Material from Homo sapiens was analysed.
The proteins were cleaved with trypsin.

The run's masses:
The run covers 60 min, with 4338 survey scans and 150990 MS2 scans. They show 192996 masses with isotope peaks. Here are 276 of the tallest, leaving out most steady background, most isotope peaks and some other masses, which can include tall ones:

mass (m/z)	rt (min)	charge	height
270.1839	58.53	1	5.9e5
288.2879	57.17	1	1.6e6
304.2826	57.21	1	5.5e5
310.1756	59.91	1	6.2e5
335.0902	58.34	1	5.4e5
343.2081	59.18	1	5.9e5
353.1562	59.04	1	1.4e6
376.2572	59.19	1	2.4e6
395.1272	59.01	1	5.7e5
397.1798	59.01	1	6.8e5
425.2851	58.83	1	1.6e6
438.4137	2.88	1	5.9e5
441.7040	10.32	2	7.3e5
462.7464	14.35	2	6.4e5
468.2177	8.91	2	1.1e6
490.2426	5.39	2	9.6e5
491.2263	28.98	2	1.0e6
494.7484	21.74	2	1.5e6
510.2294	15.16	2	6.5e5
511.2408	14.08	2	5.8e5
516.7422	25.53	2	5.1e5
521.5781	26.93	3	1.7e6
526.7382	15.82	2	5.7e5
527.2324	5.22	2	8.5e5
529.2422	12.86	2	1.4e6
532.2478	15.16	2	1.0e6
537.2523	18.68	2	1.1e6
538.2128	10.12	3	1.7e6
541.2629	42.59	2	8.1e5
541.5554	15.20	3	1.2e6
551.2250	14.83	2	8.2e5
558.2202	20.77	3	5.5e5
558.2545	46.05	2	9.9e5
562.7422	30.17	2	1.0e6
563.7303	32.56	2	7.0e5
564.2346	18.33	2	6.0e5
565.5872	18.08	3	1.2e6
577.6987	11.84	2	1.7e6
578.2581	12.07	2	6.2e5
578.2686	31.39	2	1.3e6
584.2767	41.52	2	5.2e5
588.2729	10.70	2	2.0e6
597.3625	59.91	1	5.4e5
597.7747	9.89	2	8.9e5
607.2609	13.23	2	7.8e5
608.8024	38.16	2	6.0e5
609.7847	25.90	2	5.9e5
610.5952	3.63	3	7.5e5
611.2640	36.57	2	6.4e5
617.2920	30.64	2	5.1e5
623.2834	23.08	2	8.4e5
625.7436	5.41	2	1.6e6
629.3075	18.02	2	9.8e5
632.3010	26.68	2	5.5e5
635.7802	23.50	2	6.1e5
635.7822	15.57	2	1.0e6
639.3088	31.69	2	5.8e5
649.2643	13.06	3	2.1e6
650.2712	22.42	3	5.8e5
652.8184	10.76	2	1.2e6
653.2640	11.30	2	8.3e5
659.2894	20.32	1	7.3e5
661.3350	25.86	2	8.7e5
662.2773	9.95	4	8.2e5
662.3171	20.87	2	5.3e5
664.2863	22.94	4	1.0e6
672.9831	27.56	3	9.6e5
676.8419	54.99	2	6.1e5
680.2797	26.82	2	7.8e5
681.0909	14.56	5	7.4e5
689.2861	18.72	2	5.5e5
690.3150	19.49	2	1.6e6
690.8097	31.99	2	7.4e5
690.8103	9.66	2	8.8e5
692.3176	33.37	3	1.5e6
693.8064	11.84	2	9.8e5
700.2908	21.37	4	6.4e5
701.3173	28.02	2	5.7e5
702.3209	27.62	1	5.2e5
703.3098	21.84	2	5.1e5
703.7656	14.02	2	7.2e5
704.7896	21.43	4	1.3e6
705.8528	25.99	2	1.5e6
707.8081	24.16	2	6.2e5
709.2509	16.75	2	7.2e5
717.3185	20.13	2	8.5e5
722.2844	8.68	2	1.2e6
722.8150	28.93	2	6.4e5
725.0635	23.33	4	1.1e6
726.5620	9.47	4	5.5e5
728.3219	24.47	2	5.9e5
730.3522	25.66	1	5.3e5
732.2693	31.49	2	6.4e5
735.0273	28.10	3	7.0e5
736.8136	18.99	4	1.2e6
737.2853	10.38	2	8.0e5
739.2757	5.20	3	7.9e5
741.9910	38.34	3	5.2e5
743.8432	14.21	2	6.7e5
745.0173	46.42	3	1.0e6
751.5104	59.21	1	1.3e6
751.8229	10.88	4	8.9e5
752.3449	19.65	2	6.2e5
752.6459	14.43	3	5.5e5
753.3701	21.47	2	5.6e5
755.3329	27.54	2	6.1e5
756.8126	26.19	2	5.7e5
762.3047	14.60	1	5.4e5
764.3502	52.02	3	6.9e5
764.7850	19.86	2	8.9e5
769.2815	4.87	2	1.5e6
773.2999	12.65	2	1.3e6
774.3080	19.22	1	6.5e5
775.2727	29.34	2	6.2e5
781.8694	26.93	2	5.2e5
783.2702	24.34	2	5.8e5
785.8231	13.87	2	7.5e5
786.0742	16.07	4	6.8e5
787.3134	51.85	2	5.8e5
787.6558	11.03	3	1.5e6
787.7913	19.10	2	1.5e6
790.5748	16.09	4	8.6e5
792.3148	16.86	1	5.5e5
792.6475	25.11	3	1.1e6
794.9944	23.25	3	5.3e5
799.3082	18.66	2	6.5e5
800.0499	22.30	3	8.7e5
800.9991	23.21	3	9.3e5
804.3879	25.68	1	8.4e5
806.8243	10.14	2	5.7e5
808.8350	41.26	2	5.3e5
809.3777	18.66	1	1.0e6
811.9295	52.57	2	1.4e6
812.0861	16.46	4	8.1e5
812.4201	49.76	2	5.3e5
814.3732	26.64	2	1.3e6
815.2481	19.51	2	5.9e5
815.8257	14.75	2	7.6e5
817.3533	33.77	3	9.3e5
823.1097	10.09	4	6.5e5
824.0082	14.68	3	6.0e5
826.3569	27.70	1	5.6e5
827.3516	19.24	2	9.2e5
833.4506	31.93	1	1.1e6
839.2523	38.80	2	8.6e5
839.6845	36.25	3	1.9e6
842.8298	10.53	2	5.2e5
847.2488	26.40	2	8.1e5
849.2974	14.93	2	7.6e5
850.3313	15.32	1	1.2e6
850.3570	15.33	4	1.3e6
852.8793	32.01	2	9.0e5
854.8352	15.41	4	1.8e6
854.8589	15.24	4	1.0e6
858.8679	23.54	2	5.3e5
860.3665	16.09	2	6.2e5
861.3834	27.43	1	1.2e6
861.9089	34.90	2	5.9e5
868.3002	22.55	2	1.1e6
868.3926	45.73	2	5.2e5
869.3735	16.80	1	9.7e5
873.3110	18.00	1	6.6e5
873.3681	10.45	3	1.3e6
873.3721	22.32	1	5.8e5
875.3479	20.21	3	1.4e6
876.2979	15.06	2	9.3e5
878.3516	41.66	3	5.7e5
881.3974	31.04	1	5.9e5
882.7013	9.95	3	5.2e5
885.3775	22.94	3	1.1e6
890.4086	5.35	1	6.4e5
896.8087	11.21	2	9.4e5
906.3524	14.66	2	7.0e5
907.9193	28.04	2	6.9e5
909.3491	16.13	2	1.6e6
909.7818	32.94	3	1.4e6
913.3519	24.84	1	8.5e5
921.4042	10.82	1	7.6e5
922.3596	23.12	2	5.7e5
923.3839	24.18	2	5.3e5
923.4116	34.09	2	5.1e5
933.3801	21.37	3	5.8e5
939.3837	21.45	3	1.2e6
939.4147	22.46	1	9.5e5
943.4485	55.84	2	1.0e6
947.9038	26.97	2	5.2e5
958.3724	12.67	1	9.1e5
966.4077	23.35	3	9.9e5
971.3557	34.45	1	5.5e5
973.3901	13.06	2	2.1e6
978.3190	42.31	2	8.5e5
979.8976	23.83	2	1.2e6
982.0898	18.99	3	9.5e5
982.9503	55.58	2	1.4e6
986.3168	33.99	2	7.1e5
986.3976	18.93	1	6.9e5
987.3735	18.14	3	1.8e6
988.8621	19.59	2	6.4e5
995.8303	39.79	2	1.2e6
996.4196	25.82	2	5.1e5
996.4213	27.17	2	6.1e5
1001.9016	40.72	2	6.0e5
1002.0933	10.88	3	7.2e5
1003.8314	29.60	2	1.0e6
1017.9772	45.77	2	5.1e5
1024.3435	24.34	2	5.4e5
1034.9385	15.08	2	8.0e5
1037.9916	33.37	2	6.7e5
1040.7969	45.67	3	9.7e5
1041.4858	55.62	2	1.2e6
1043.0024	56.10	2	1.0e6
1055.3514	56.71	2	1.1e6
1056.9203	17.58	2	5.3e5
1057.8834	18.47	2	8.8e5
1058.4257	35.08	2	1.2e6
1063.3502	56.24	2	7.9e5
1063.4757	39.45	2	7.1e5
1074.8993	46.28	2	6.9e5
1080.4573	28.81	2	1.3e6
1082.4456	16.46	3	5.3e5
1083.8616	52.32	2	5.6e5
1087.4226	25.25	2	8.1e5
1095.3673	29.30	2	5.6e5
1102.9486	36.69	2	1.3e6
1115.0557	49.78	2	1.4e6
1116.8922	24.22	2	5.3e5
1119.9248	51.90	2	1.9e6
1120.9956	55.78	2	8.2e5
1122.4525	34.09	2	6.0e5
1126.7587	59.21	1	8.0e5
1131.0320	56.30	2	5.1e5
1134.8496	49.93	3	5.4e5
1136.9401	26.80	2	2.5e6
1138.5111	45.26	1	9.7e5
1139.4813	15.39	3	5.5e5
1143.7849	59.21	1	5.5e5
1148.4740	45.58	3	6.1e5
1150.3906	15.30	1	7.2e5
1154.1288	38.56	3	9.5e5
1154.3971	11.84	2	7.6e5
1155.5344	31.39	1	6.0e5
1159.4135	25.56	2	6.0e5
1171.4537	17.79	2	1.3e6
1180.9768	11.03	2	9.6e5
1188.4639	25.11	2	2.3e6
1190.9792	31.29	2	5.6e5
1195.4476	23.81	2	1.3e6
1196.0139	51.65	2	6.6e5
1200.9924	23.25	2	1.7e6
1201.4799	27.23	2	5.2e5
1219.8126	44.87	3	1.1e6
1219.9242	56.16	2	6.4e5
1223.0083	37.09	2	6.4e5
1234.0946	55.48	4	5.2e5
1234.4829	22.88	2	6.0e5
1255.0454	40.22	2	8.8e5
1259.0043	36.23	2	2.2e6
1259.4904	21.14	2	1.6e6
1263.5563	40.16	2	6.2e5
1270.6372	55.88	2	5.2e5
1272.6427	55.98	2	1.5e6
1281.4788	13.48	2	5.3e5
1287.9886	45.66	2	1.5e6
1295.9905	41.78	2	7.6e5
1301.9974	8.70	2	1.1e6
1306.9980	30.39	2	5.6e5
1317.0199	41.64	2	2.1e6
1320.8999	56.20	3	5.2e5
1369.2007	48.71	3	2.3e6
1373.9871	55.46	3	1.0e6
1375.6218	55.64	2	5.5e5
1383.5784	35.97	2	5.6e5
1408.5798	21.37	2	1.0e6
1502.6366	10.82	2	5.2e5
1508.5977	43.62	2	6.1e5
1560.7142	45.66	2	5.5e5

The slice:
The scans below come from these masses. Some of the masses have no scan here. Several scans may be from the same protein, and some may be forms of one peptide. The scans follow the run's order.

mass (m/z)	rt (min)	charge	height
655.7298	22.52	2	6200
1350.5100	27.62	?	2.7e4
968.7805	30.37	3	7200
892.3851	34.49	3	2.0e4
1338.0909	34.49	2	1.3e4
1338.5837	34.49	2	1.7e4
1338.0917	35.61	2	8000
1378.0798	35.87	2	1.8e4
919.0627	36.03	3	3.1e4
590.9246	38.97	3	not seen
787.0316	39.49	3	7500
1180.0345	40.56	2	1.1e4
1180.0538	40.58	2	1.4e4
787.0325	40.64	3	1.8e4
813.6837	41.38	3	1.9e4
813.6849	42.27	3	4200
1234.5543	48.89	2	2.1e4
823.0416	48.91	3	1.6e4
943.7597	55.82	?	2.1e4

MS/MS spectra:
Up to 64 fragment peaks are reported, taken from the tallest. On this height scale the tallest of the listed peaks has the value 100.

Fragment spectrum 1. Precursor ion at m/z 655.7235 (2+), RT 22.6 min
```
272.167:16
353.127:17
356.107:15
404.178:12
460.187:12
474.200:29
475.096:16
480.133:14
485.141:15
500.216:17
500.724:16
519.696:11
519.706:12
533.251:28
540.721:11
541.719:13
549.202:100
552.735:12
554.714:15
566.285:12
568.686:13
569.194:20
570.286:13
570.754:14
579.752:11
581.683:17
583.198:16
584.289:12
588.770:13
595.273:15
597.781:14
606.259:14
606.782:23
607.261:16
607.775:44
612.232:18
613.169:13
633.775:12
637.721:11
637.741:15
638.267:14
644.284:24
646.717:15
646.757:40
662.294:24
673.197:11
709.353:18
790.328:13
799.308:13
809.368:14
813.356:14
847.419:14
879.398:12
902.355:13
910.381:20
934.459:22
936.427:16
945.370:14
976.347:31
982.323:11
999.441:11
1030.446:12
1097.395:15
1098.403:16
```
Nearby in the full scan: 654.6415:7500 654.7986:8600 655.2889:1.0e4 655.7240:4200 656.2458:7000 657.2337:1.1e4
Shortlist:
1. SSC[+57.0215]S[+79.9663]FETC[+57.0215]PR (moderate, 80%)
From: Myosin phosphatase Rho-interacting protein (MPRIP, Q6WCQ1), if the peptide is right
Fragment annotation:
  272.167 y2
  533.251 y4
  662.294 y5
  809.368 y6
  976.347 y7
  644.284 y5-H2O
  519.706 y8-H3PO4^2
  646.717 parent-H2O^2

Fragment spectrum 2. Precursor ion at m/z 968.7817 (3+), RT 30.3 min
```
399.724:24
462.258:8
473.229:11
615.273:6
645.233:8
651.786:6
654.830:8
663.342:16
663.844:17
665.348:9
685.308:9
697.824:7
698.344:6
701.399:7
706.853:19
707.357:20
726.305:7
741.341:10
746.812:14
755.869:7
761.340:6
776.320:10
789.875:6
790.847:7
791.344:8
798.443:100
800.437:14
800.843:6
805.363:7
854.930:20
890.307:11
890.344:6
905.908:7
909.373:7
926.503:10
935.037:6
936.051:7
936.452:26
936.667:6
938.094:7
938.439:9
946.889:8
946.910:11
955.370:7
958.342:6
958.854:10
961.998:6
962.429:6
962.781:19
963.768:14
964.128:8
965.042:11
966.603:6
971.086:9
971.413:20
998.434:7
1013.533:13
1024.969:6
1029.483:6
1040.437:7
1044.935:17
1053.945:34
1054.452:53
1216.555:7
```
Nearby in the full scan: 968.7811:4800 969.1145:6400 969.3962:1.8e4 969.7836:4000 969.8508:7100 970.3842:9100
Shortlist:
1. TKDQPDGSSLS[+79.9663]PAQSPSQSQPPAASSLR (high, 85%)
From: Myosin phosphatase Rho-interacting protein (MPRIP, Q6WCQ1)
Fragment annotation:
  462.258 y4
  701.399 y7
  798.443 y8
  399.724 y8^2
  926.503 y9
  1013.533 y10
  663.342 y13^2
  706.853 y14^2
  854.930 y17^2
  938.439 y18^2
  1216.555 y24^2
  473.229 b4
  685.308 b6
  1029.483 b10
  746.812 b14^2
  1053.945 b20^2
  654.830 y13-NH3^2
  698.344 y14-NH3^2
  697.824 b14-H3PO4^2
  741.341 b15-H3PO4^2
  789.875 b16-H3PO4^2
  1044.935 b20-H2O^2
  962.781 parent-H2O^3
  663.844 y13^2 M+1
  707.357 y14^2 M+1
  1054.452 b20^2 M+1

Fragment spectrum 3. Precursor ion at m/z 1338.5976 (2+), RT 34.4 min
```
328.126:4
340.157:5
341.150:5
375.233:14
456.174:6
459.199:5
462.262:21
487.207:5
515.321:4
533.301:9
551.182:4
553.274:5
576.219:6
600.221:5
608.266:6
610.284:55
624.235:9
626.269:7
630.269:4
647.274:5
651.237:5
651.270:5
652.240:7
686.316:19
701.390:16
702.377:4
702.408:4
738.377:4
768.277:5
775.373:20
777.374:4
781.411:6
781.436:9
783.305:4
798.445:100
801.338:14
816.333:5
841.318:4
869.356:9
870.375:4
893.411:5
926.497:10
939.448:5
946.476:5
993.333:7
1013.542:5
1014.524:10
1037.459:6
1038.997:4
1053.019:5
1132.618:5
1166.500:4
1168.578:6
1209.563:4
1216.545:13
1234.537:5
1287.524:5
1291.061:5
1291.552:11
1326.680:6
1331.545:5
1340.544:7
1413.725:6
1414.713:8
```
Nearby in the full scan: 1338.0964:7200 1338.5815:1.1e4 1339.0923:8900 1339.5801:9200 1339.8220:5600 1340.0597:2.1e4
Shortlist:
1. DQPDGSSLSPAQS[+79.9663]PSQSQPPAASSLR at M+1 (low, 45%)
2. DQPDGSSLS[+79.9663]PAQSPSQSQPPAASSLR at M+1 (very low, 20%)
3. DQPDGSSLSPAQSPS[+79.9663]QSQPPAASSLR at M+1 (very low, 20%)
From: Myosin phosphatase Rho-interacting protein (MPRIP, Q6WCQ1)
Fragment annotation, taking the likeliest candidate:
  375.233 y3
  462.262 y4
  533.301 y5
  701.390 y7
  798.445 y8
  926.497 y9
  1013.542 y10
  1216.545 y24^2
  341.150 b3
  456.174 b4
  600.221 b6
  781.411 y8-NH3
  783.305 b8-NH3
  869.356 b9-H2O
  1037.459 b11-H2O
  1166.500 b12-NH3

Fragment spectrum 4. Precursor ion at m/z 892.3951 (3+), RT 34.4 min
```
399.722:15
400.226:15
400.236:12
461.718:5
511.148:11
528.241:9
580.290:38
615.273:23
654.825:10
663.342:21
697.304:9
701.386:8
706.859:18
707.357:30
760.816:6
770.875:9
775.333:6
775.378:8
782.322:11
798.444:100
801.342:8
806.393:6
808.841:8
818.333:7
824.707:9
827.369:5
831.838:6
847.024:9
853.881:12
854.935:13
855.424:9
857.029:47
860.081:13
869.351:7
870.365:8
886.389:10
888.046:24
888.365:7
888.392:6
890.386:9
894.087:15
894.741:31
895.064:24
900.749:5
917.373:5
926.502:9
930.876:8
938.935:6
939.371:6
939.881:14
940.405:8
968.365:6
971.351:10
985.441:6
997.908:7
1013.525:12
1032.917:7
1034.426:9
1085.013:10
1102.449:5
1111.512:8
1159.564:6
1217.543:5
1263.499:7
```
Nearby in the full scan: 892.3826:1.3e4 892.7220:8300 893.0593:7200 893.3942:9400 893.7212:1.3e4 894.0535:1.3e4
Shortlist:
1. DQPDGSSLS[+79.9663]PAQSPSQSQPPAASSLR (low, 40%)
2. DQPDGSS[+79.9663]LSPAQSPSQSQPPAASSLR (very low, 25%)
3. DQPDGS[+79.9663]SLSPAQSPSQSQPPAASSLR (very low, 20%)
From: Myosin phosphatase Rho-interacting protein (MPRIP, Q6WCQ1)
Fragment annotation, taking the likeliest candidate:
  701.386 y7
  798.444 y8
  399.722 y8^2
  926.502 y9
  1013.525 y10
  663.342 y13^2
  706.859 y14^2
  770.875 y15^2
  806.393 y16^2
  854.935 y17^2
  1263.499 b12
  654.825 y13-NH3^2
  782.322 b8-H2O
  869.351 b9-H3PO4
  886.389 parent-H2O^3
  528.241 internal PSQSQ
  400.226 y8^2 M+1
  707.357 y14^2 M+1

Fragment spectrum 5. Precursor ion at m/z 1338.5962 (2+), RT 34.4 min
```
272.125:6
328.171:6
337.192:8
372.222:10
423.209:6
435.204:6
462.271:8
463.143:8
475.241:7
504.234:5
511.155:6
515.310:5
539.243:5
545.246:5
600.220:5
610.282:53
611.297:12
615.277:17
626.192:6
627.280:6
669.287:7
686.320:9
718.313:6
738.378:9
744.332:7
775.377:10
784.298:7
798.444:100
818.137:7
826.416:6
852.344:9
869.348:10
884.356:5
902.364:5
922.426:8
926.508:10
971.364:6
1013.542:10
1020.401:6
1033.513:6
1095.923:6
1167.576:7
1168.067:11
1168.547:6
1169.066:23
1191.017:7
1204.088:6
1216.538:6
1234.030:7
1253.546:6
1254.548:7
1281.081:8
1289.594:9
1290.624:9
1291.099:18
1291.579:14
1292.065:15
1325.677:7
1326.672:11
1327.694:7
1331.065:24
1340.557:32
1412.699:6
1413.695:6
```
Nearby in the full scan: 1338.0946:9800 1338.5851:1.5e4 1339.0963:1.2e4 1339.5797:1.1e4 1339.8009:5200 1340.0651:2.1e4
Shortlist:
1. DQPDGSSLS[+79.9663]PAQSPSQSQPPAASSLR at M+1 (moderate, 65%)
2. DQPDGSS[+79.9663]LSPAQSPSQSQPPAASSLR at M+1 (very low, 10%)
3. DQPDGSSLSPAQS[+79.9663]PSQSQPPAASSLR at M+1 (very low, 10%)
From: Myosin phosphatase Rho-interacting protein (MPRIP, Q6WCQ1)
Fragment annotation, taking the likeliest candidate:
  462.271 y4
  798.444 y8
  926.508 y9
  1013.542 y10
  1325.677 y13
  1412.699 y14
  1216.538 y24^2
  600.220 b6
  1167.576 y24-H3PO4^2
  869.348 b9-H3PO4
  272.125 internal SPS
  1326.672 y13 M+1
  1413.695 y14 M+1

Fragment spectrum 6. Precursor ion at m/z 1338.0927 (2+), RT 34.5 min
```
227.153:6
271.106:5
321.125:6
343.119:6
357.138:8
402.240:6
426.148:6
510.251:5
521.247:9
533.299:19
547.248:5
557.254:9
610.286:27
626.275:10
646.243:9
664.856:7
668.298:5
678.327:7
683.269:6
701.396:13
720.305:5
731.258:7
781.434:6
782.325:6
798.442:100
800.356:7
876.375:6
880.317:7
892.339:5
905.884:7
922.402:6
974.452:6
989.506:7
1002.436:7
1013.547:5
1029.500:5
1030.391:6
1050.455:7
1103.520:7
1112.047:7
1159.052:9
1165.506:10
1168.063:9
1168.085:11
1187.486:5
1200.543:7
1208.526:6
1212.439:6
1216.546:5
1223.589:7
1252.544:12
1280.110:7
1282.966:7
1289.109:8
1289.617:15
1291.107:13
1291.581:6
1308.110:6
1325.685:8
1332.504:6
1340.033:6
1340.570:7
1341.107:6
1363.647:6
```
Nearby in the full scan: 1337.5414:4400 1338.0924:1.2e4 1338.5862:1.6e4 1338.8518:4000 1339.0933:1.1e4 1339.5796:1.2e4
Shortlist:
1. DQPDGSSLSPAQS[+79.9663]PSQSQPPAASSLR (very low, 35%)
2. DQPDGSSLS[+79.9663]PAQSPSQSQPPAASSLR (very low, 30%)
3. DQPDGSS[+79.9663]LSPAQSPSQSQPPAASSLR (very low, 15%)
4. DQPDGS[+79.9663]SLSPAQSPSQSQPPAASSLR (very low, 5%)
From: Myosin phosphatase Rho-interacting protein (MPRIP, Q6WCQ1)
Fragment annotation, taking the likeliest candidate:
  533.299 y5
  701.396 y7
  798.442 y8
  1013.547 y10
  1325.685 y13
  1216.546 y24^2
  800.356 b8
  781.434 y8-NH3
  989.506 y20-H3PO4^2
  1029.500 y20-H2O^2
  782.325 b8-H2O
  1165.506 b12-H2O
  1252.544 b13-H3PO4
  1332.504 b13-H2O
  1289.109 parent-H3PO4^2
  557.254 internal PDGSSL
  1289.617 parent-H3PO4^2 M+1

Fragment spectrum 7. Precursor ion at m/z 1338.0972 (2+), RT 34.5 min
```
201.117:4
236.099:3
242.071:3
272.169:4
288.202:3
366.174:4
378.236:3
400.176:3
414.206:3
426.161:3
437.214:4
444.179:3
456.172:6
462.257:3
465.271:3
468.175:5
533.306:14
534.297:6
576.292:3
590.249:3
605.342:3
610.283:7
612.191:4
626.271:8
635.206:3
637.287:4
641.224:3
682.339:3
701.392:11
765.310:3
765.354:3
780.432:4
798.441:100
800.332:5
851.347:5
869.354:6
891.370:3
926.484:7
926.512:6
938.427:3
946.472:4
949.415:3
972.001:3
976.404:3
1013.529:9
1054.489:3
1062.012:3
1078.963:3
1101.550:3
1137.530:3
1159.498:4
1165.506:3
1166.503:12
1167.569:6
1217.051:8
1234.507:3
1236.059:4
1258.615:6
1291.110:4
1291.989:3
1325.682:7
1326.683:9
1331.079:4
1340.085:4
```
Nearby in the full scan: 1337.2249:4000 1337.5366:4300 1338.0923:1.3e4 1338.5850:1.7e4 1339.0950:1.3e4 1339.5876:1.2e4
Compared with scan 2, the neutral mass is about 229.14 Da lighter. Shared peaks include scan 2's y7, y8, y9, y10 and y18^2. Shifted by that mass: that scan's b6 to 456.172 (b4 here), b10 to 800.332 (b8 here).
Shortlist:
1. DQPDGSSLSPAQS[+79.9663]PSQSQPPAASSLR (low, 55%)
2. DQPDGSSLS[+79.9663]PAQSPSQSQPPAASSLR (very low, 35%)
From: Myosin phosphatase Rho-interacting protein (MPRIP, Q6WCQ1)
Fragment annotation, taking the likeliest candidate:
  288.202 y2
  533.306 y5
  701.392 y7
  798.441 y8
  926.512 y9
  1013.529 y10
  1325.682 y13
  938.427 y18^2
  456.172 b4
  800.332 b8
  780.432 y8-H2O
  1159.498 y23-NH3^2
  1167.569 y24-H3PO4^2
  869.354 b9-H2O
  1165.506 b12-H2O
  1166.503 b12-NH3
  1326.683 y13 M+1

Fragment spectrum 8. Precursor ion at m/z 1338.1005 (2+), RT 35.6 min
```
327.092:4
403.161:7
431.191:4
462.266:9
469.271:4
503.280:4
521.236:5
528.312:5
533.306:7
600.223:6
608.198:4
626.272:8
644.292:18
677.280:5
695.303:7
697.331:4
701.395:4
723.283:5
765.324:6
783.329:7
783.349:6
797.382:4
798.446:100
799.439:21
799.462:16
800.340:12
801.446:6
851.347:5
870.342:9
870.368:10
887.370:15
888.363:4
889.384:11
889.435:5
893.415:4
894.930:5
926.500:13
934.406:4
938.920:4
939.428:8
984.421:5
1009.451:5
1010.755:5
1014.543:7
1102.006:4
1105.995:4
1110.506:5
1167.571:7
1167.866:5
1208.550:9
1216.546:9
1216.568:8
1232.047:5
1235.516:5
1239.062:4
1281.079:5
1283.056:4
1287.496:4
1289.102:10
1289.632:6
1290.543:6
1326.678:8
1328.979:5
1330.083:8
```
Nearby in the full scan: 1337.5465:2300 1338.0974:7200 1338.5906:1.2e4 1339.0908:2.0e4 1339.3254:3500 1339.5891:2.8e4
Shortlist:
1. DQPDGSSLSPAQS[+79.9663]PSQSQPPAASSLR (low, 45%)
2. DQPDGSSLSPAQSPSQS[+79.9663]QPPAASSLR (very low, 25%)
3. DQPDGSSLSPAQSPS[+79.9663]QSQPPAASSLR (very low, 20%)
From: Myosin phosphatase Rho-interacting protein (MPRIP, Q6WCQ1)
Fragment annotation, taking the likeliest candidate:
  462.266 y4
  533.306 y5
  701.395 y7
  798.446 y8
  926.500 y9
  894.930 y17^2
  1110.506 y22^2
  1216.568 y24^2
  600.223 b6
  800.340 b8
  887.370 b9
  984.421 b10
  889.435 y18-H3PO4^2
  1102.006 y22-NH3^2
  1167.571 y24-H3PO4^2
  783.329 b8-NH3
  870.342 b9-NH3
  1289.102 parent-H3PO4^2

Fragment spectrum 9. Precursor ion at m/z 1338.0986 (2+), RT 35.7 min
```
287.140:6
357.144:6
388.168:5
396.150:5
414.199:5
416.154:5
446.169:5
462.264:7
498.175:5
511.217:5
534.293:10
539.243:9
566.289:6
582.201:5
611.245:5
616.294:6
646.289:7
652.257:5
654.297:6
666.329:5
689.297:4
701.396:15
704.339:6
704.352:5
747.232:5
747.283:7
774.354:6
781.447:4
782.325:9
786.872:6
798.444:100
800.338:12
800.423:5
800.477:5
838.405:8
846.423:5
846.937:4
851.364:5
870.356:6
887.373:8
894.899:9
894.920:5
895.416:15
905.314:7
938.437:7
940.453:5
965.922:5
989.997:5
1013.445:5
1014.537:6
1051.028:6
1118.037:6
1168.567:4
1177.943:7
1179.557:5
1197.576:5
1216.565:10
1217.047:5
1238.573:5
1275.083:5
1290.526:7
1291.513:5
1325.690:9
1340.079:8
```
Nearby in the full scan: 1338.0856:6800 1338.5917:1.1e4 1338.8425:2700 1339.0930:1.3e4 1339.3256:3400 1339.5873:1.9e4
Compared with scan 2, the neutral mass is about 229.14 Da lighter. The peaks in common include scan 2's y4, y7, y8, y18^2 and y24^2. Moved by the same mass: scan 2's b10 to 800.338 (b8 here).
Shortlist:
1. DQPDGSSLSPAQS[+79.9663]PSQSQPPAASSLR (moderate, 80%)
From: Myosin phosphatase Rho-interacting protein (MPRIP, Q6WCQ1), if the peptide is right
Fragment annotation:
  462.264 y4
  701.396 y7
  798.444 y8
  1325.690 y13
  894.920 y17^2
  938.437 y18^2
  1216.565 y24^2
  800.338 b8
  887.373 b9
  782.325 b8-H2O
  870.356 b9-NH3
  357.144 internal PDGS
  414.199 internal PAASS

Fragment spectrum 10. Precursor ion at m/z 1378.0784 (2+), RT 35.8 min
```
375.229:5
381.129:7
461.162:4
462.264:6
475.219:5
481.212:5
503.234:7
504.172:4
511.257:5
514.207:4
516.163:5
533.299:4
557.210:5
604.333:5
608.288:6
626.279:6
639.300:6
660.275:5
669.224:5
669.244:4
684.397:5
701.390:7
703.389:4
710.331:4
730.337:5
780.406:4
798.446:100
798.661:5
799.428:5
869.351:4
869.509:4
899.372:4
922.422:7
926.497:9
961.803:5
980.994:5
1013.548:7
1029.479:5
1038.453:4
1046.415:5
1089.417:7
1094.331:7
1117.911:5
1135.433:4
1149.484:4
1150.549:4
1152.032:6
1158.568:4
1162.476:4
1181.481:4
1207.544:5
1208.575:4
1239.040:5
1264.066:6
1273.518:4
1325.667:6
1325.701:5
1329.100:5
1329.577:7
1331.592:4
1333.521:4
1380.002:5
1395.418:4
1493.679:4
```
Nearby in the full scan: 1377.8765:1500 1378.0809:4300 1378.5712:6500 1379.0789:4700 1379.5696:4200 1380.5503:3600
Compared with scan 2, this peptide measures about 149.18 Da lighter. Recurring here: that scan's y4, y7, y8, y9 and y10.
Shortlist:
1. DQPDGSSLS[+79.9663]PAQS[+79.9663]PSQSQPPAASSLR (low, 55%)
2. DQPDGSS[+79.9663]LSPAQS[+79.9663]PSQSQPPAASSLR (very low, 20%)
3. DQPDGSS[+79.9663]LS[+79.9663]PAQSPSQSQPPAASSLR (very low, 5%)
From: Myosin phosphatase Rho-interacting protein (MPRIP, Q6WCQ1)
Fragment annotation, taking the likeliest candidate:
  375.229 y3
  462.264 y4
  533.299 y5
  604.333 y6
  701.390 y7
  798.446 y8
  926.497 y9
  1013.548 y10
  1325.667 y13
  1135.433 b11
  1029.479 y20-H3PO4^2
  1207.544 y24-H3PO4^2
  669.244 b7-H2O
  869.351 b9-H3PO4
  1329.100 parent-H3PO4^2

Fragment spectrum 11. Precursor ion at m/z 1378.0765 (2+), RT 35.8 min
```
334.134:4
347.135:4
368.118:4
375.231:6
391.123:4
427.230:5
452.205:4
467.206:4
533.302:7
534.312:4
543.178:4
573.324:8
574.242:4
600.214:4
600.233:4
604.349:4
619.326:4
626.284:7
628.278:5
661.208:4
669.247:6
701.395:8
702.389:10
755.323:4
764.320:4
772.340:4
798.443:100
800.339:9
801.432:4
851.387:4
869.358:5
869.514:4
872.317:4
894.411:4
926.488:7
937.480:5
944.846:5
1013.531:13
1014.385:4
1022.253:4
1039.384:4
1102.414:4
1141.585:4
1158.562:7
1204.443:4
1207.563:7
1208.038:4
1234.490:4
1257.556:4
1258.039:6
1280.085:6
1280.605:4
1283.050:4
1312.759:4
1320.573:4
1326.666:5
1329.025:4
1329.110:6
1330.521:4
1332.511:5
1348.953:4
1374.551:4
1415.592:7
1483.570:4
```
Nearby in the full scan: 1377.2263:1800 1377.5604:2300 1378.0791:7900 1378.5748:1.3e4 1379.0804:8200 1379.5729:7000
Relative to scan 2, this peptide measures about 149.18 Da lighter. The peaks in common include that scan's y7, y8, y9 and y10.
Shortlist:
1. DQPDGSSLS[+79.9663]PAQS[+79.9663]PSQSQPPAASSLR (moderate, 75%)
2. DQPDGSSLS[+79.9663]PAQSPS[+79.9663]QSQPPAASSLR (very low, 10%)
3. DQPDGSSLSPAQS[+79.9663]PS[+79.9663]QSQPPAASSLR (very low, 5%)
From: Myosin phosphatase Rho-interacting protein (MPRIP, Q6WCQ1)
Fragment annotation, taking the likeliest candidate:
  375.231 y3
  533.302 y5
  604.349 y6
  701.395 y7
  798.443 y8
  926.488 y9
  1013.531 y10
  1141.585 y11
  1208.038 y23^2
  1320.573 y25^2
  600.233 b6
  800.339 b8
  1207.563 y24-H3PO4^2
  669.247 b7-H2O
  869.358 b9-H3PO4
  1332.511 b13-H3PO4
  772.340 a8
  1329.110 parent-H3PO4^2
  368.118 internal SLS[+79.9663]

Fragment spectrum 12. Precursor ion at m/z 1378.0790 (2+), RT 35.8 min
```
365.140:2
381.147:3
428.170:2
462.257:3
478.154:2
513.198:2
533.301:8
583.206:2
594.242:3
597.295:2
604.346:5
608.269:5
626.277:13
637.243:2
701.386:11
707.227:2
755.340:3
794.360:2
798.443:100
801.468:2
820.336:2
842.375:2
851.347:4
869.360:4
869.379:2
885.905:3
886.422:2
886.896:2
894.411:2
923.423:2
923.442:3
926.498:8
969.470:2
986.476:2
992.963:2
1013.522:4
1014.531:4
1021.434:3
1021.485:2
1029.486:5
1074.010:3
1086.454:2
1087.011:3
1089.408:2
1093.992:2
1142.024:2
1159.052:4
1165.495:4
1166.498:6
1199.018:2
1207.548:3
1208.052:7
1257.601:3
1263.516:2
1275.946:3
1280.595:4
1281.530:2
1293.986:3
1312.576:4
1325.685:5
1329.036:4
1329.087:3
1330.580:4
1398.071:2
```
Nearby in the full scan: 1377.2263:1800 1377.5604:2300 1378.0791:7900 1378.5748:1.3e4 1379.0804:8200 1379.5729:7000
Shortlist:
1. DQPDGSSLS[+79.9663]PAQS[+79.9663]PSQSQPPAASSLR (low, 40%)
2. DQPDGSS[+79.9663]LSPAQS[+79.9663]PSQSQPPAASSLR (very low, 25%)
3. DQPDGS[+79.9663]SLSPAQS[+79.9663]PSQSQPPAASSLR (very low, 15%)
4. DQPDGSSLSPAQS[+79.9663]PS[+79.9663]QSQPPAASSLR (very low, 5%)
From: Myosin phosphatase Rho-interacting protein (MPRIP, Q6WCQ1)
Fragment annotation, taking the likeliest candidate:
  462.257 y4
  533.301 y5
  604.346 y6
  701.386 y7
  798.443 y8
  926.498 y9
  1013.522 y10
  1325.685 y13
  513.198 b5
  885.905 y17-H2O^2
  886.422 y17-NH3^2
  1029.486 y20-H3PO4^2
  1199.018 y23-H2O^2
  1207.548 y24-H3PO4^2
  583.206 b6-NH3
  869.360 b9-H3PO4
  1165.495 b12-H3PO4
  1329.087 parent-H3PO4^2
  1014.531 y10 M+1
  1208.052 y24-H3PO4^2 M+1

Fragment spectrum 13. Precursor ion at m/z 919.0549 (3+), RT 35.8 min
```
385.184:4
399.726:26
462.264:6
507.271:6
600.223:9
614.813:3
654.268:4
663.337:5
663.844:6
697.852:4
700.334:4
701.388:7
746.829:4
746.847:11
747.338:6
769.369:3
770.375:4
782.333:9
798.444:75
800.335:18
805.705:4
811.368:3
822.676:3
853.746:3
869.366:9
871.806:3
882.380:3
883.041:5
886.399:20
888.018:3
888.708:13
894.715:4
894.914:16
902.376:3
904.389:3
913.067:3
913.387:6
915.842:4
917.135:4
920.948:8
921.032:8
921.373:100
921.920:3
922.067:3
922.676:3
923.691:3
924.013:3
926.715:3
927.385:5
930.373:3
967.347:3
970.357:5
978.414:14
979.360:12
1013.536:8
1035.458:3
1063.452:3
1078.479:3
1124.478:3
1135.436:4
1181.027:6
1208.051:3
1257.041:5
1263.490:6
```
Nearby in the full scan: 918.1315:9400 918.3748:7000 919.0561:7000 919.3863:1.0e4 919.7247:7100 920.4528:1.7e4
Against scan 2, the neutral mass is about 149.18 Da lighter. The peaks in common include that scan's y4, y7, y8, y8^2, y10 and y13^2.
Shortlist:
1. DQPDGSSLS[+79.9663]PAQS[+79.9663]PSQSQPPAASSLR (high, 85%)
2. DQPDGSSLS[+79.9663]PAQSPS[+79.9663]QSQPPAASSLR (very low, 5%)
From: Myosin phosphatase Rho-interacting protein (MPRIP, Q6WCQ1)
Fragment annotation, taking the likeliest candidate:
  462.264 y4
  701.388 y7
  798.444 y8
  399.726 y8^2
  1013.536 y10
  507.271 y10^2
  614.813 y12^2
  663.337 y13^2
  746.847 y14^2
  894.914 y17^2
  978.414 y18^2
  1078.479 y20^2
  600.223 b6
  800.335 b8
  967.347 b9
  1135.436 b11
  1263.490 b12
  697.852 y14-H3PO4^2
  782.333 b8-H2O
  869.366 b9-H3PO4
  886.399 parent-H3PO4^3
  913.067 parent-H2O^3
  913.387 parent-NH3^3
  663.844 y13^2 M+1

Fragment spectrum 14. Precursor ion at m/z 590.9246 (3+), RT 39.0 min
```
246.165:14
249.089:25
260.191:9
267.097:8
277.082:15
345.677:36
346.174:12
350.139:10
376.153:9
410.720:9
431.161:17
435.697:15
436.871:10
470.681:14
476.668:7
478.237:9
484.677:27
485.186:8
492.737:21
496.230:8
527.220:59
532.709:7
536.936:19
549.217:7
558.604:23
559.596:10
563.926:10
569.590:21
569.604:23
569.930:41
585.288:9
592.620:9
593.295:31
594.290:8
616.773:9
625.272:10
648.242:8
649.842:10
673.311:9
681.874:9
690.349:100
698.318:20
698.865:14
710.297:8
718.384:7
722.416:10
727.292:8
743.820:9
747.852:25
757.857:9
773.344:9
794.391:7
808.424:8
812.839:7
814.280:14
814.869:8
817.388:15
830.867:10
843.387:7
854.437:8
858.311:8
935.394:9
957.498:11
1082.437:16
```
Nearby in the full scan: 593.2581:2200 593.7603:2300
Shortlist:
1. M[+15.9949]EVDRS[+79.9663]PGLPMSDLK (very high, 99%)
From: Myosin phosphatase Rho-interacting protein (MPRIP, Q6WCQ1)
Fragment annotation:
  593.295 y5
  690.349 y6
  345.677 y6^2
  957.498 y9
  698.318 y12^2
  747.852 y13^2
  277.082 b2
  376.153 b3
  814.280 b6
  484.677 b8^2
  812.839 b14^2
  698.865 y13-H3PO4^2
  532.709 b9-NH3^2
  249.089 a2
  431.161 internal PMSD

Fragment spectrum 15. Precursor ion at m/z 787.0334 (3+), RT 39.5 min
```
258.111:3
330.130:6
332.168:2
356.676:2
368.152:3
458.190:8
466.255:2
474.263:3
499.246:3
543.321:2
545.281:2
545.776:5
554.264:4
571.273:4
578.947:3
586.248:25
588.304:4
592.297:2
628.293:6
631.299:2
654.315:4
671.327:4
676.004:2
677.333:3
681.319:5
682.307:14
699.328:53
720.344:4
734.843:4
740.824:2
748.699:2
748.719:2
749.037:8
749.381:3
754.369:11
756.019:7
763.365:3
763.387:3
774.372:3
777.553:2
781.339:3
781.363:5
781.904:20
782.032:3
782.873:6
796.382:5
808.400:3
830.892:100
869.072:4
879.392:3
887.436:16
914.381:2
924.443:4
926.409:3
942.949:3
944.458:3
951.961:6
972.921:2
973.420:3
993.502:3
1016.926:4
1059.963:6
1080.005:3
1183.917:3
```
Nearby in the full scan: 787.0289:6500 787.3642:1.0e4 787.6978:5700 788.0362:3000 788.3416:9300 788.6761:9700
Shortlist:
1. AEEQQLPPPLS[+79.9663]PPSPSTPNHR (moderate, 65%)
2. AEEQQLPPPLSPPS[+79.9663]PSTPNHR (very low, 20%)
From: Myosin phosphatase Rho-interacting protein (MPRIP, Q6WCQ1)
Fragment annotation, taking the likeliest candidate:
  808.400 y7
  545.281 y10^2
  830.892 y15^2
  887.436 y16^2
  677.333 y18^3
  1080.005 y19^2
  720.344 y19^3
  763.365 y20^3
  330.130 b3
  458.190 b4
  586.248 b5
  699.328 b6
  796.382 b7
  781.904 y15-H3PO4^2
  942.949 y17-NH3^2
  681.319 b6-H2O
  682.307 b6-NH3
  754.369 parent-H3PO4^3
  781.363 parent-NH3^3
  499.246 internal EQQL

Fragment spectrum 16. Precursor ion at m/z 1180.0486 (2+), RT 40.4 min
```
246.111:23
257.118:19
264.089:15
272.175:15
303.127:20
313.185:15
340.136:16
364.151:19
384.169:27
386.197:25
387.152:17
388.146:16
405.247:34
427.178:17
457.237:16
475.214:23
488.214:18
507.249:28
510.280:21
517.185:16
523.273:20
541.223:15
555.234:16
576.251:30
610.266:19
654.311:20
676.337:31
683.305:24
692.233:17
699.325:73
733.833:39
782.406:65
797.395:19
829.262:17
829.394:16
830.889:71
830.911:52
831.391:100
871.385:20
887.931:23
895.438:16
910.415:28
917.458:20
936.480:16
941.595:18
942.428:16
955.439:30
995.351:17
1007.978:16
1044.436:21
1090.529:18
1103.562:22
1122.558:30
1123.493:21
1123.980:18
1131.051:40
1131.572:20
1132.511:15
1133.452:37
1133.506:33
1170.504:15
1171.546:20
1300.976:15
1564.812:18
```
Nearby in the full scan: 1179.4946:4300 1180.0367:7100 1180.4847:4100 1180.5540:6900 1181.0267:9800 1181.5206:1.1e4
Shortlist:
1. AEEQQLPPPLS[+79.9663]PPSPSTPNHR (low, 60%)
2. AEEQQLPPPLSPPSPST[+79.9663]PNHR (very low, 10%)
3. AEEQQLPPPLSPPSPS[+79.9663]TPNHR (very low, 10%)
4. AEEQQLPPPLSPPS[+79.9663]PSTPNHR (very low, 10%)
From: Myosin phosphatase Rho-interacting protein (MPRIP, Q6WCQ1)
Fragment annotation, taking the likeliest candidate:
  523.273 y4
  895.438 y8
  733.833 y13^2
  830.889 y15^2
  699.325 b6
  1103.562 b10
  1131.051 parent-H3PO4^2
  1171.546 parent-NH3^2
  831.391 y15^2 M+1

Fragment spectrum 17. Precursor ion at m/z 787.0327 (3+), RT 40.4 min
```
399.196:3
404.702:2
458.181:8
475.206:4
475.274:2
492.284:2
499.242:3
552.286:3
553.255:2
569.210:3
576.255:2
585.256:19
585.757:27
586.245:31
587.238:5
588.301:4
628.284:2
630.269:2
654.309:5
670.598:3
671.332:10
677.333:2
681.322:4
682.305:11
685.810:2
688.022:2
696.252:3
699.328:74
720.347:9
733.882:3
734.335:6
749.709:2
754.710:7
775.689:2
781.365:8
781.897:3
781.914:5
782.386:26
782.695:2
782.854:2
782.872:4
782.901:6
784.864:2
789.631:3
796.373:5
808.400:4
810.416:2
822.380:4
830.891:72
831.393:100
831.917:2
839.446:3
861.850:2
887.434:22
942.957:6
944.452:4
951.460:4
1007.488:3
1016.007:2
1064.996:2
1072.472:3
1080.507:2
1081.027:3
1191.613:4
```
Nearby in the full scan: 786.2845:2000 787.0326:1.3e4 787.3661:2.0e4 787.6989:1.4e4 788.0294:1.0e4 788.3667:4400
Shortlist:
1. AEEQQLPPPLSPPS[+79.9663]PSTPNHR (high, 85%)
From: Myosin phosphatase Rho-interacting protein (MPRIP, Q6WCQ1)
Fragment annotation:
  808.400 y7
  404.702 y7^2
  585.256 y10^2
  830.891 y15^2
  887.434 y16^2
  951.460 y17^2
  677.333 y18^3
  720.347 y19^3
  458.181 b4
  586.245 b5
  699.328 b6
  796.373 b7
  576.255 y10-H2O^2
  781.914 y15-H3PO4^2
  822.380 y15-NH3^2
  942.957 y17-NH3^2
  569.210 b5-NH3
  681.322 b6-H2O
  682.305 b6-NH3
  671.332 a6
  781.365 parent-NH3^3
  831.393 y15^2 M+1

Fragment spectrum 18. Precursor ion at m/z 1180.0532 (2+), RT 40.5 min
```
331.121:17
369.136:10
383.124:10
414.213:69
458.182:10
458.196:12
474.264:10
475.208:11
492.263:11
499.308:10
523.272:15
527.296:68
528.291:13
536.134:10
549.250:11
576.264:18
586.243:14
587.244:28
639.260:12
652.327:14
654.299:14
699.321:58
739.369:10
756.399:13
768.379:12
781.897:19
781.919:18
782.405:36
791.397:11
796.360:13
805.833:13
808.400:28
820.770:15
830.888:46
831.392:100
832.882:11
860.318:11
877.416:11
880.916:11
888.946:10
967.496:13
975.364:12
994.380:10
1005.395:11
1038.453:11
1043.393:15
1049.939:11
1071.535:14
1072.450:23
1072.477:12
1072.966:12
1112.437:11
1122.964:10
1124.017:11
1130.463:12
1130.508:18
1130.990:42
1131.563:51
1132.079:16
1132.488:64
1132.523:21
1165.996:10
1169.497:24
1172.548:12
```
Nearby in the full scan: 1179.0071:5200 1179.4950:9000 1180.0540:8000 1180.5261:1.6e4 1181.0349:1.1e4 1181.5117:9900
Same neutral mass as scan 17, at another charge and at about the same time. Shared peaks include that scan's b4, b5, b6, y7 and y15^2.
Shortlist:
1. AEEQQLPPPLSPPS[+79.9663]PSTPNHR (high, 85%)
From: Myosin phosphatase Rho-interacting protein (MPRIP, Q6WCQ1)
Fragment annotation:
  523.272 y4
  808.400 y7
  1072.450 y9
  1169.497 y10
  830.888 y15^2
  458.182 b4
  586.243 b5
  699.321 b6
  877.416 y8-H3PO4
  1071.535 y10-H3PO4
  781.897 y15-H3PO4^2

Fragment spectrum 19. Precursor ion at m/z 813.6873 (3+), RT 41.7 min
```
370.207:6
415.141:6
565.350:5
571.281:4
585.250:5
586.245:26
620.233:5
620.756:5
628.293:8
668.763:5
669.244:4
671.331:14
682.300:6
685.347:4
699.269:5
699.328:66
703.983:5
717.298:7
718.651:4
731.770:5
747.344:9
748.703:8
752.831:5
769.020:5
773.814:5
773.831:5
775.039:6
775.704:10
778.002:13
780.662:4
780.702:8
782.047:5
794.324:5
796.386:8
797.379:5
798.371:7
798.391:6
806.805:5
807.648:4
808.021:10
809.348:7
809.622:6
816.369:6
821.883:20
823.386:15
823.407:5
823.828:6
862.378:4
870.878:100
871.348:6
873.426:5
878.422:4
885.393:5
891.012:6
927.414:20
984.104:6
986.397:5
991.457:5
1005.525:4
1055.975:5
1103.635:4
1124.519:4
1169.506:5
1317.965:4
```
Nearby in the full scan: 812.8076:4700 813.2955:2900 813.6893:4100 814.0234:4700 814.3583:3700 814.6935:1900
Shortlist:
1. AEEQQLPPPLS[+79.9663]PPSPST[+79.9663]PNHR (very low, 35%)
2. AEEQQLPPPLS[+79.9663]PPS[+79.9663]PSTPNHR (very low, 30%)
3. AEEQQLPPPLS[+79.9663]PPSPS[+79.9663]TPNHR (very low, 25%)
From: Myosin phosphatase Rho-interacting protein (MPRIP, Q6WCQ1)
Fragment annotation, taking the likeliest candidate:
  1169.506 y10
  585.250 y10^2
  668.763 y11^2
  773.831 y13^2
  870.878 y15^2
  927.414 y16^2
  991.457 y17^2
  703.983 y18^3
  586.245 b5
  699.328 b6
  796.386 b7
  871.348 y7-NH3
  821.883 y15-H3PO4^2
  862.378 y15-NH3^2
  878.422 y16-H3PO4^2
  682.300 b6-NH3
  671.331 a6
  808.021 parent-NH3^3
  370.207 internal QQL

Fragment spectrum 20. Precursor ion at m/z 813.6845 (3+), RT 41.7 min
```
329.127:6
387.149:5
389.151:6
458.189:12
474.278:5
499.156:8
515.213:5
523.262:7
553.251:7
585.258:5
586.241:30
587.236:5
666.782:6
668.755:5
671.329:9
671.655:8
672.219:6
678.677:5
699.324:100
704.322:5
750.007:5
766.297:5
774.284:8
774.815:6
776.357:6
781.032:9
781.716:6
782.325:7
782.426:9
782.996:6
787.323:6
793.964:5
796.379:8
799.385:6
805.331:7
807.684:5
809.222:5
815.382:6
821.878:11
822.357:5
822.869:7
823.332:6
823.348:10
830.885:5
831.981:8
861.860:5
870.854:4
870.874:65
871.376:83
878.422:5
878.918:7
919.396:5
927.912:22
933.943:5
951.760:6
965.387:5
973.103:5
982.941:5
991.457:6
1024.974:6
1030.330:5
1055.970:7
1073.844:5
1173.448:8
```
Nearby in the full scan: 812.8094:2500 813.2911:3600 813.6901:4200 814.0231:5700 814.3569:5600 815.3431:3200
Shortlist:
1. AEEQQLPPPLS[+79.9663]PPS[+79.9663]PSTPNHR (very low, 35%)
2. AEEQQLPPPLS[+79.9663]PPSPST[+79.9663]PNHR (very low, 30%)
3. AEEQQLPPPLS[+79.9663]PPSPS[+79.9663]TPNHR (very low, 15%)
From: Myosin phosphatase Rho-interacting protein (MPRIP, Q6WCQ1), if the peptide is right
Fragment annotation, taking the likeliest candidate:
  585.258 y10^2
  668.755 y11^2
  822.357 y14^2
  870.874 y15^2
  991.457 y17^2
  458.189 b4
  586.241 b5
  699.324 b6
  796.379 b7
  821.878 y15-H3PO4^2
  861.860 y15-H2O^2
  878.422 y16-H3PO4^2
  982.941 y17-NH3^2
  671.329 a6
  781.032 parent-H3PO4^3
  807.684 parent-H2O^3
  387.149 internal EEQ
  871.376 y15^2 M+1
  878.918 y16-H3PO4^2 M+1

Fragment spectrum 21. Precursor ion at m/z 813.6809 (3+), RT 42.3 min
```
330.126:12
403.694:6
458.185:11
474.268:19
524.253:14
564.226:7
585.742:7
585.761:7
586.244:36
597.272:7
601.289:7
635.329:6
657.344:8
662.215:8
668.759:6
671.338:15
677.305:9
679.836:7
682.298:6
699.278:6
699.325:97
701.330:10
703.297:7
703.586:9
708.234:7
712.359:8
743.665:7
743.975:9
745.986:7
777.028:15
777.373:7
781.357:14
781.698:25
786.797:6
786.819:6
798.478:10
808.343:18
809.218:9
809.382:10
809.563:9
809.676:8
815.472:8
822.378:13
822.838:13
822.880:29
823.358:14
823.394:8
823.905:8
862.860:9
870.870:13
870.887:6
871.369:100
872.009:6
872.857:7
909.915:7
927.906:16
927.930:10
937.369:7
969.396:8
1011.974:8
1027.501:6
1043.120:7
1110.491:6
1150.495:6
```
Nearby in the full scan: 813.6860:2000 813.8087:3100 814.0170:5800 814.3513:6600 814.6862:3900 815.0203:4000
Shortlist:
1. AEEQQLPPPLSPPS[+79.9663]PST[+79.9663]PNHR (very low, 20%)
2. AEEQQLPPPLS[+79.9663]PPS[+79.9663]PSTPNHR (very low, 20%)
3. AEEQQLPPPLS[+79.9663]PPSPST[+79.9663]PNHR (very low, 15%)
4. AEEQQLPPPLSPPS[+79.9663]PS[+79.9663]TPNHR (very low, 10%)
From: Myosin phosphatase Rho-interacting protein (MPRIP, Q6WCQ1), if the peptide is right
Fragment annotation, taking the likeliest candidate:
  668.759 y11^2
  870.887 y15^2
  330.126 b3
  458.185 b4
  586.244 b5
  699.325 b6
  682.298 b6-NH3

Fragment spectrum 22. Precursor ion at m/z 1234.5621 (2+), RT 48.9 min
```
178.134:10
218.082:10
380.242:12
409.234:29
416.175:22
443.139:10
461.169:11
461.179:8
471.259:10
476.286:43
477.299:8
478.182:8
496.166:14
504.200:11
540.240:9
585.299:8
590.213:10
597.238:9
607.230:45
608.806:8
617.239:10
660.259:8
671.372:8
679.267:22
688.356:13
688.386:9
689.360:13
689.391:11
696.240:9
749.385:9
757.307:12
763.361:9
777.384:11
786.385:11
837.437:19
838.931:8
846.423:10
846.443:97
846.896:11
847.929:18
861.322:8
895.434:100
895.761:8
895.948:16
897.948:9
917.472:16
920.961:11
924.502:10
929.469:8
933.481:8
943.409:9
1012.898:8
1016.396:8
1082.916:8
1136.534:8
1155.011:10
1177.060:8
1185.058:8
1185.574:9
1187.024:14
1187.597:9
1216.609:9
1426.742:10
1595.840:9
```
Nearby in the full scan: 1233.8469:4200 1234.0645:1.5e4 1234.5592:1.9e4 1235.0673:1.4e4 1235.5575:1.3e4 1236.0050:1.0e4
Shortlist:
1. DFTNEAPPAPLPDASASPLS[+79.9663]PHR at M+1 (moderate, 75%)
2. DFTNEAPPAPLPDAS[+79.9663]ASPLSPHR at M+1 (very low, 10%)
3. DFTNEAPPAPLPDASAS[+79.9663]PLSPHR at M+1 (very low, 5%)
From: Myosin phosphatase Rho-interacting protein (MPRIP, Q6WCQ1)
Fragment annotation, taking the likeliest candidate:
  409.234 y3
  846.896 y16^2
  895.434 y17^2
  478.182 b4
  607.230 b5
  943.409 b9
  688.386 y6-H3PO4
  846.443 y8-H3PO4
  933.481 y9-H3PO4
  1216.609 y12-H3PO4
  608.806 y12-H3PO4^2
  1426.742 y14-H3PO4
  749.385 y15-H3PO4^2
  461.169 b4-NH3
  590.213 b5-NH3
  660.259 b6-H2O
  757.307 b7-H2O
  1136.534 b11-NH3
  1185.058 parent-H3PO4^2
  416.175 internal TNEA
  476.286 internal PPAPL
  689.391 y6-H3PO4 M+1

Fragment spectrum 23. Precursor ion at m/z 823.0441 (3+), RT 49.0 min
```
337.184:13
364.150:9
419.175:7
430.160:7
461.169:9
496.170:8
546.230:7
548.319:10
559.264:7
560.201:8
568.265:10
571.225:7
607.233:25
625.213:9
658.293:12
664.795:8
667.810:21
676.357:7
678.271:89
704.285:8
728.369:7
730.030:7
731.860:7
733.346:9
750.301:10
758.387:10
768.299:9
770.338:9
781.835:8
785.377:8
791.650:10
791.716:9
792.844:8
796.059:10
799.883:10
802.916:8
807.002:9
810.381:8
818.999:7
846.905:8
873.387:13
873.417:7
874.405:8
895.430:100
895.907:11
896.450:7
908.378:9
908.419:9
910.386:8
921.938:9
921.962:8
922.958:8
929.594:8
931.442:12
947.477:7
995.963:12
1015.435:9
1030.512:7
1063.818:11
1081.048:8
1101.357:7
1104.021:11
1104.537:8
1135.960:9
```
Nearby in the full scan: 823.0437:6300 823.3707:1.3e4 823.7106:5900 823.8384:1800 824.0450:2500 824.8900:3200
Shortlist:
1. DFTNEAPPAPLPDASASPLS[+79.9663]PHR (low, 45%)
2. DFTNEAPPAPLPDASAS[+79.9663]PLSPHR (very low, 15%)
From: Myosin phosphatase Rho-interacting protein (MPRIP, Q6WCQ1), if the peptide is right
Fragment annotation, taking the likeliest candidate:
  873.387 y7
  846.905 y16^2
  895.430 y17^2
  364.150 b3
  607.233 b5
  678.271 b6
  921.938 y18-H2O^2
  461.169 b4-NH3
  337.184 internal APPA

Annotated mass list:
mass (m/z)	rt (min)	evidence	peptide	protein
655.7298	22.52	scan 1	SSC[+57.0215]S[+79.9663]FETC[+57.0215]PR (uncertain)	MPRIP, if the peptide is right
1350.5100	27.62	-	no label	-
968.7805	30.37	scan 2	TKDQPDGSSLS[+79.9663]PAQSPSQSQPPAASSLR	MPRIP
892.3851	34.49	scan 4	DQPDGSSLS[+79.9663]PAQSPSQSQPPAASSLR (site uncertain)	MPRIP
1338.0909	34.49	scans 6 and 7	DQPDGSSLSPAQS[+79.9663]PSQSQPPAASSLR (site uncertain)	MPRIP
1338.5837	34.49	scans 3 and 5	DQPDGSSLS[+79.9663]PAQSPSQSQPPAASSLR at M+1 (site uncertain)	MPRIP
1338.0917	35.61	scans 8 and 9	DQPDGSSLSPAQS[+79.9663]PSQSQPPAASSLR (uncertain)	MPRIP, if the peptide is right
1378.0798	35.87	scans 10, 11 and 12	DQPDGSSLS[+79.9663]PAQS[+79.9663]PSQSQPPAASSLR (site uncertain)	MPRIP
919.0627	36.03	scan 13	DQPDGSSLS[+79.9663]PAQS[+79.9663]PSQSQPPAASSLR (site uncertain)	MPRIP
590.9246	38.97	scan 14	M[+15.9949]EVDRS[+79.9663]PGLPMSDLK	MPRIP
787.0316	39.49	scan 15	AEEQQLPPPLS[+79.9663]PPSPSTPNHR (site uncertain)	MPRIP
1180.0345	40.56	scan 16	AEEQQLPPPLS[+79.9663]PPSPSTPNHR (site uncertain)	MPRIP
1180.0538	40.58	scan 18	AEEQQLPPPLSPPS[+79.9663]PSTPNHR	MPRIP
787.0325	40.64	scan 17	AEEQQLPPPLSPPS[+79.9663]PSTPNHR	MPRIP
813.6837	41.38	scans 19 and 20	AEEQQLPPPLS[+79.9663]PPS[+79.9663]PSTPNHR (only a guess)	MPRIP, if the peptide is right
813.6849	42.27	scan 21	AEEQQLPPPLSPPS[+79.9663]PST[+79.9663]PNHR (only a guess)	MPRIP, if the peptide is right
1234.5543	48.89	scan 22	DFTNEAPPAPLPDASASPLS[+79.9663]PHR at M+1 (site uncertain)	MPRIP
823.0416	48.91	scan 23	DFTNEAPPAPLPDASASPLS[+79.9663]PHR (only a guess)	MPRIP, if the peptide is right
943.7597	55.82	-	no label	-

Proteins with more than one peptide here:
- Scans 2, 3, 4, 5, 6, 7, 8, 10, 11, 12, 13, 14, 15, 16, 17, 18, 19 and 22: 5 peptides of Myosin phosphatase Rho-interacting protein (MPRIP, Q6WCQ1). These scans cover residues 210-237, 279-299, 346-368 and 614-628 of its 1025 residues. Scans 1, 9, 20, 21 and 23 may belong here too.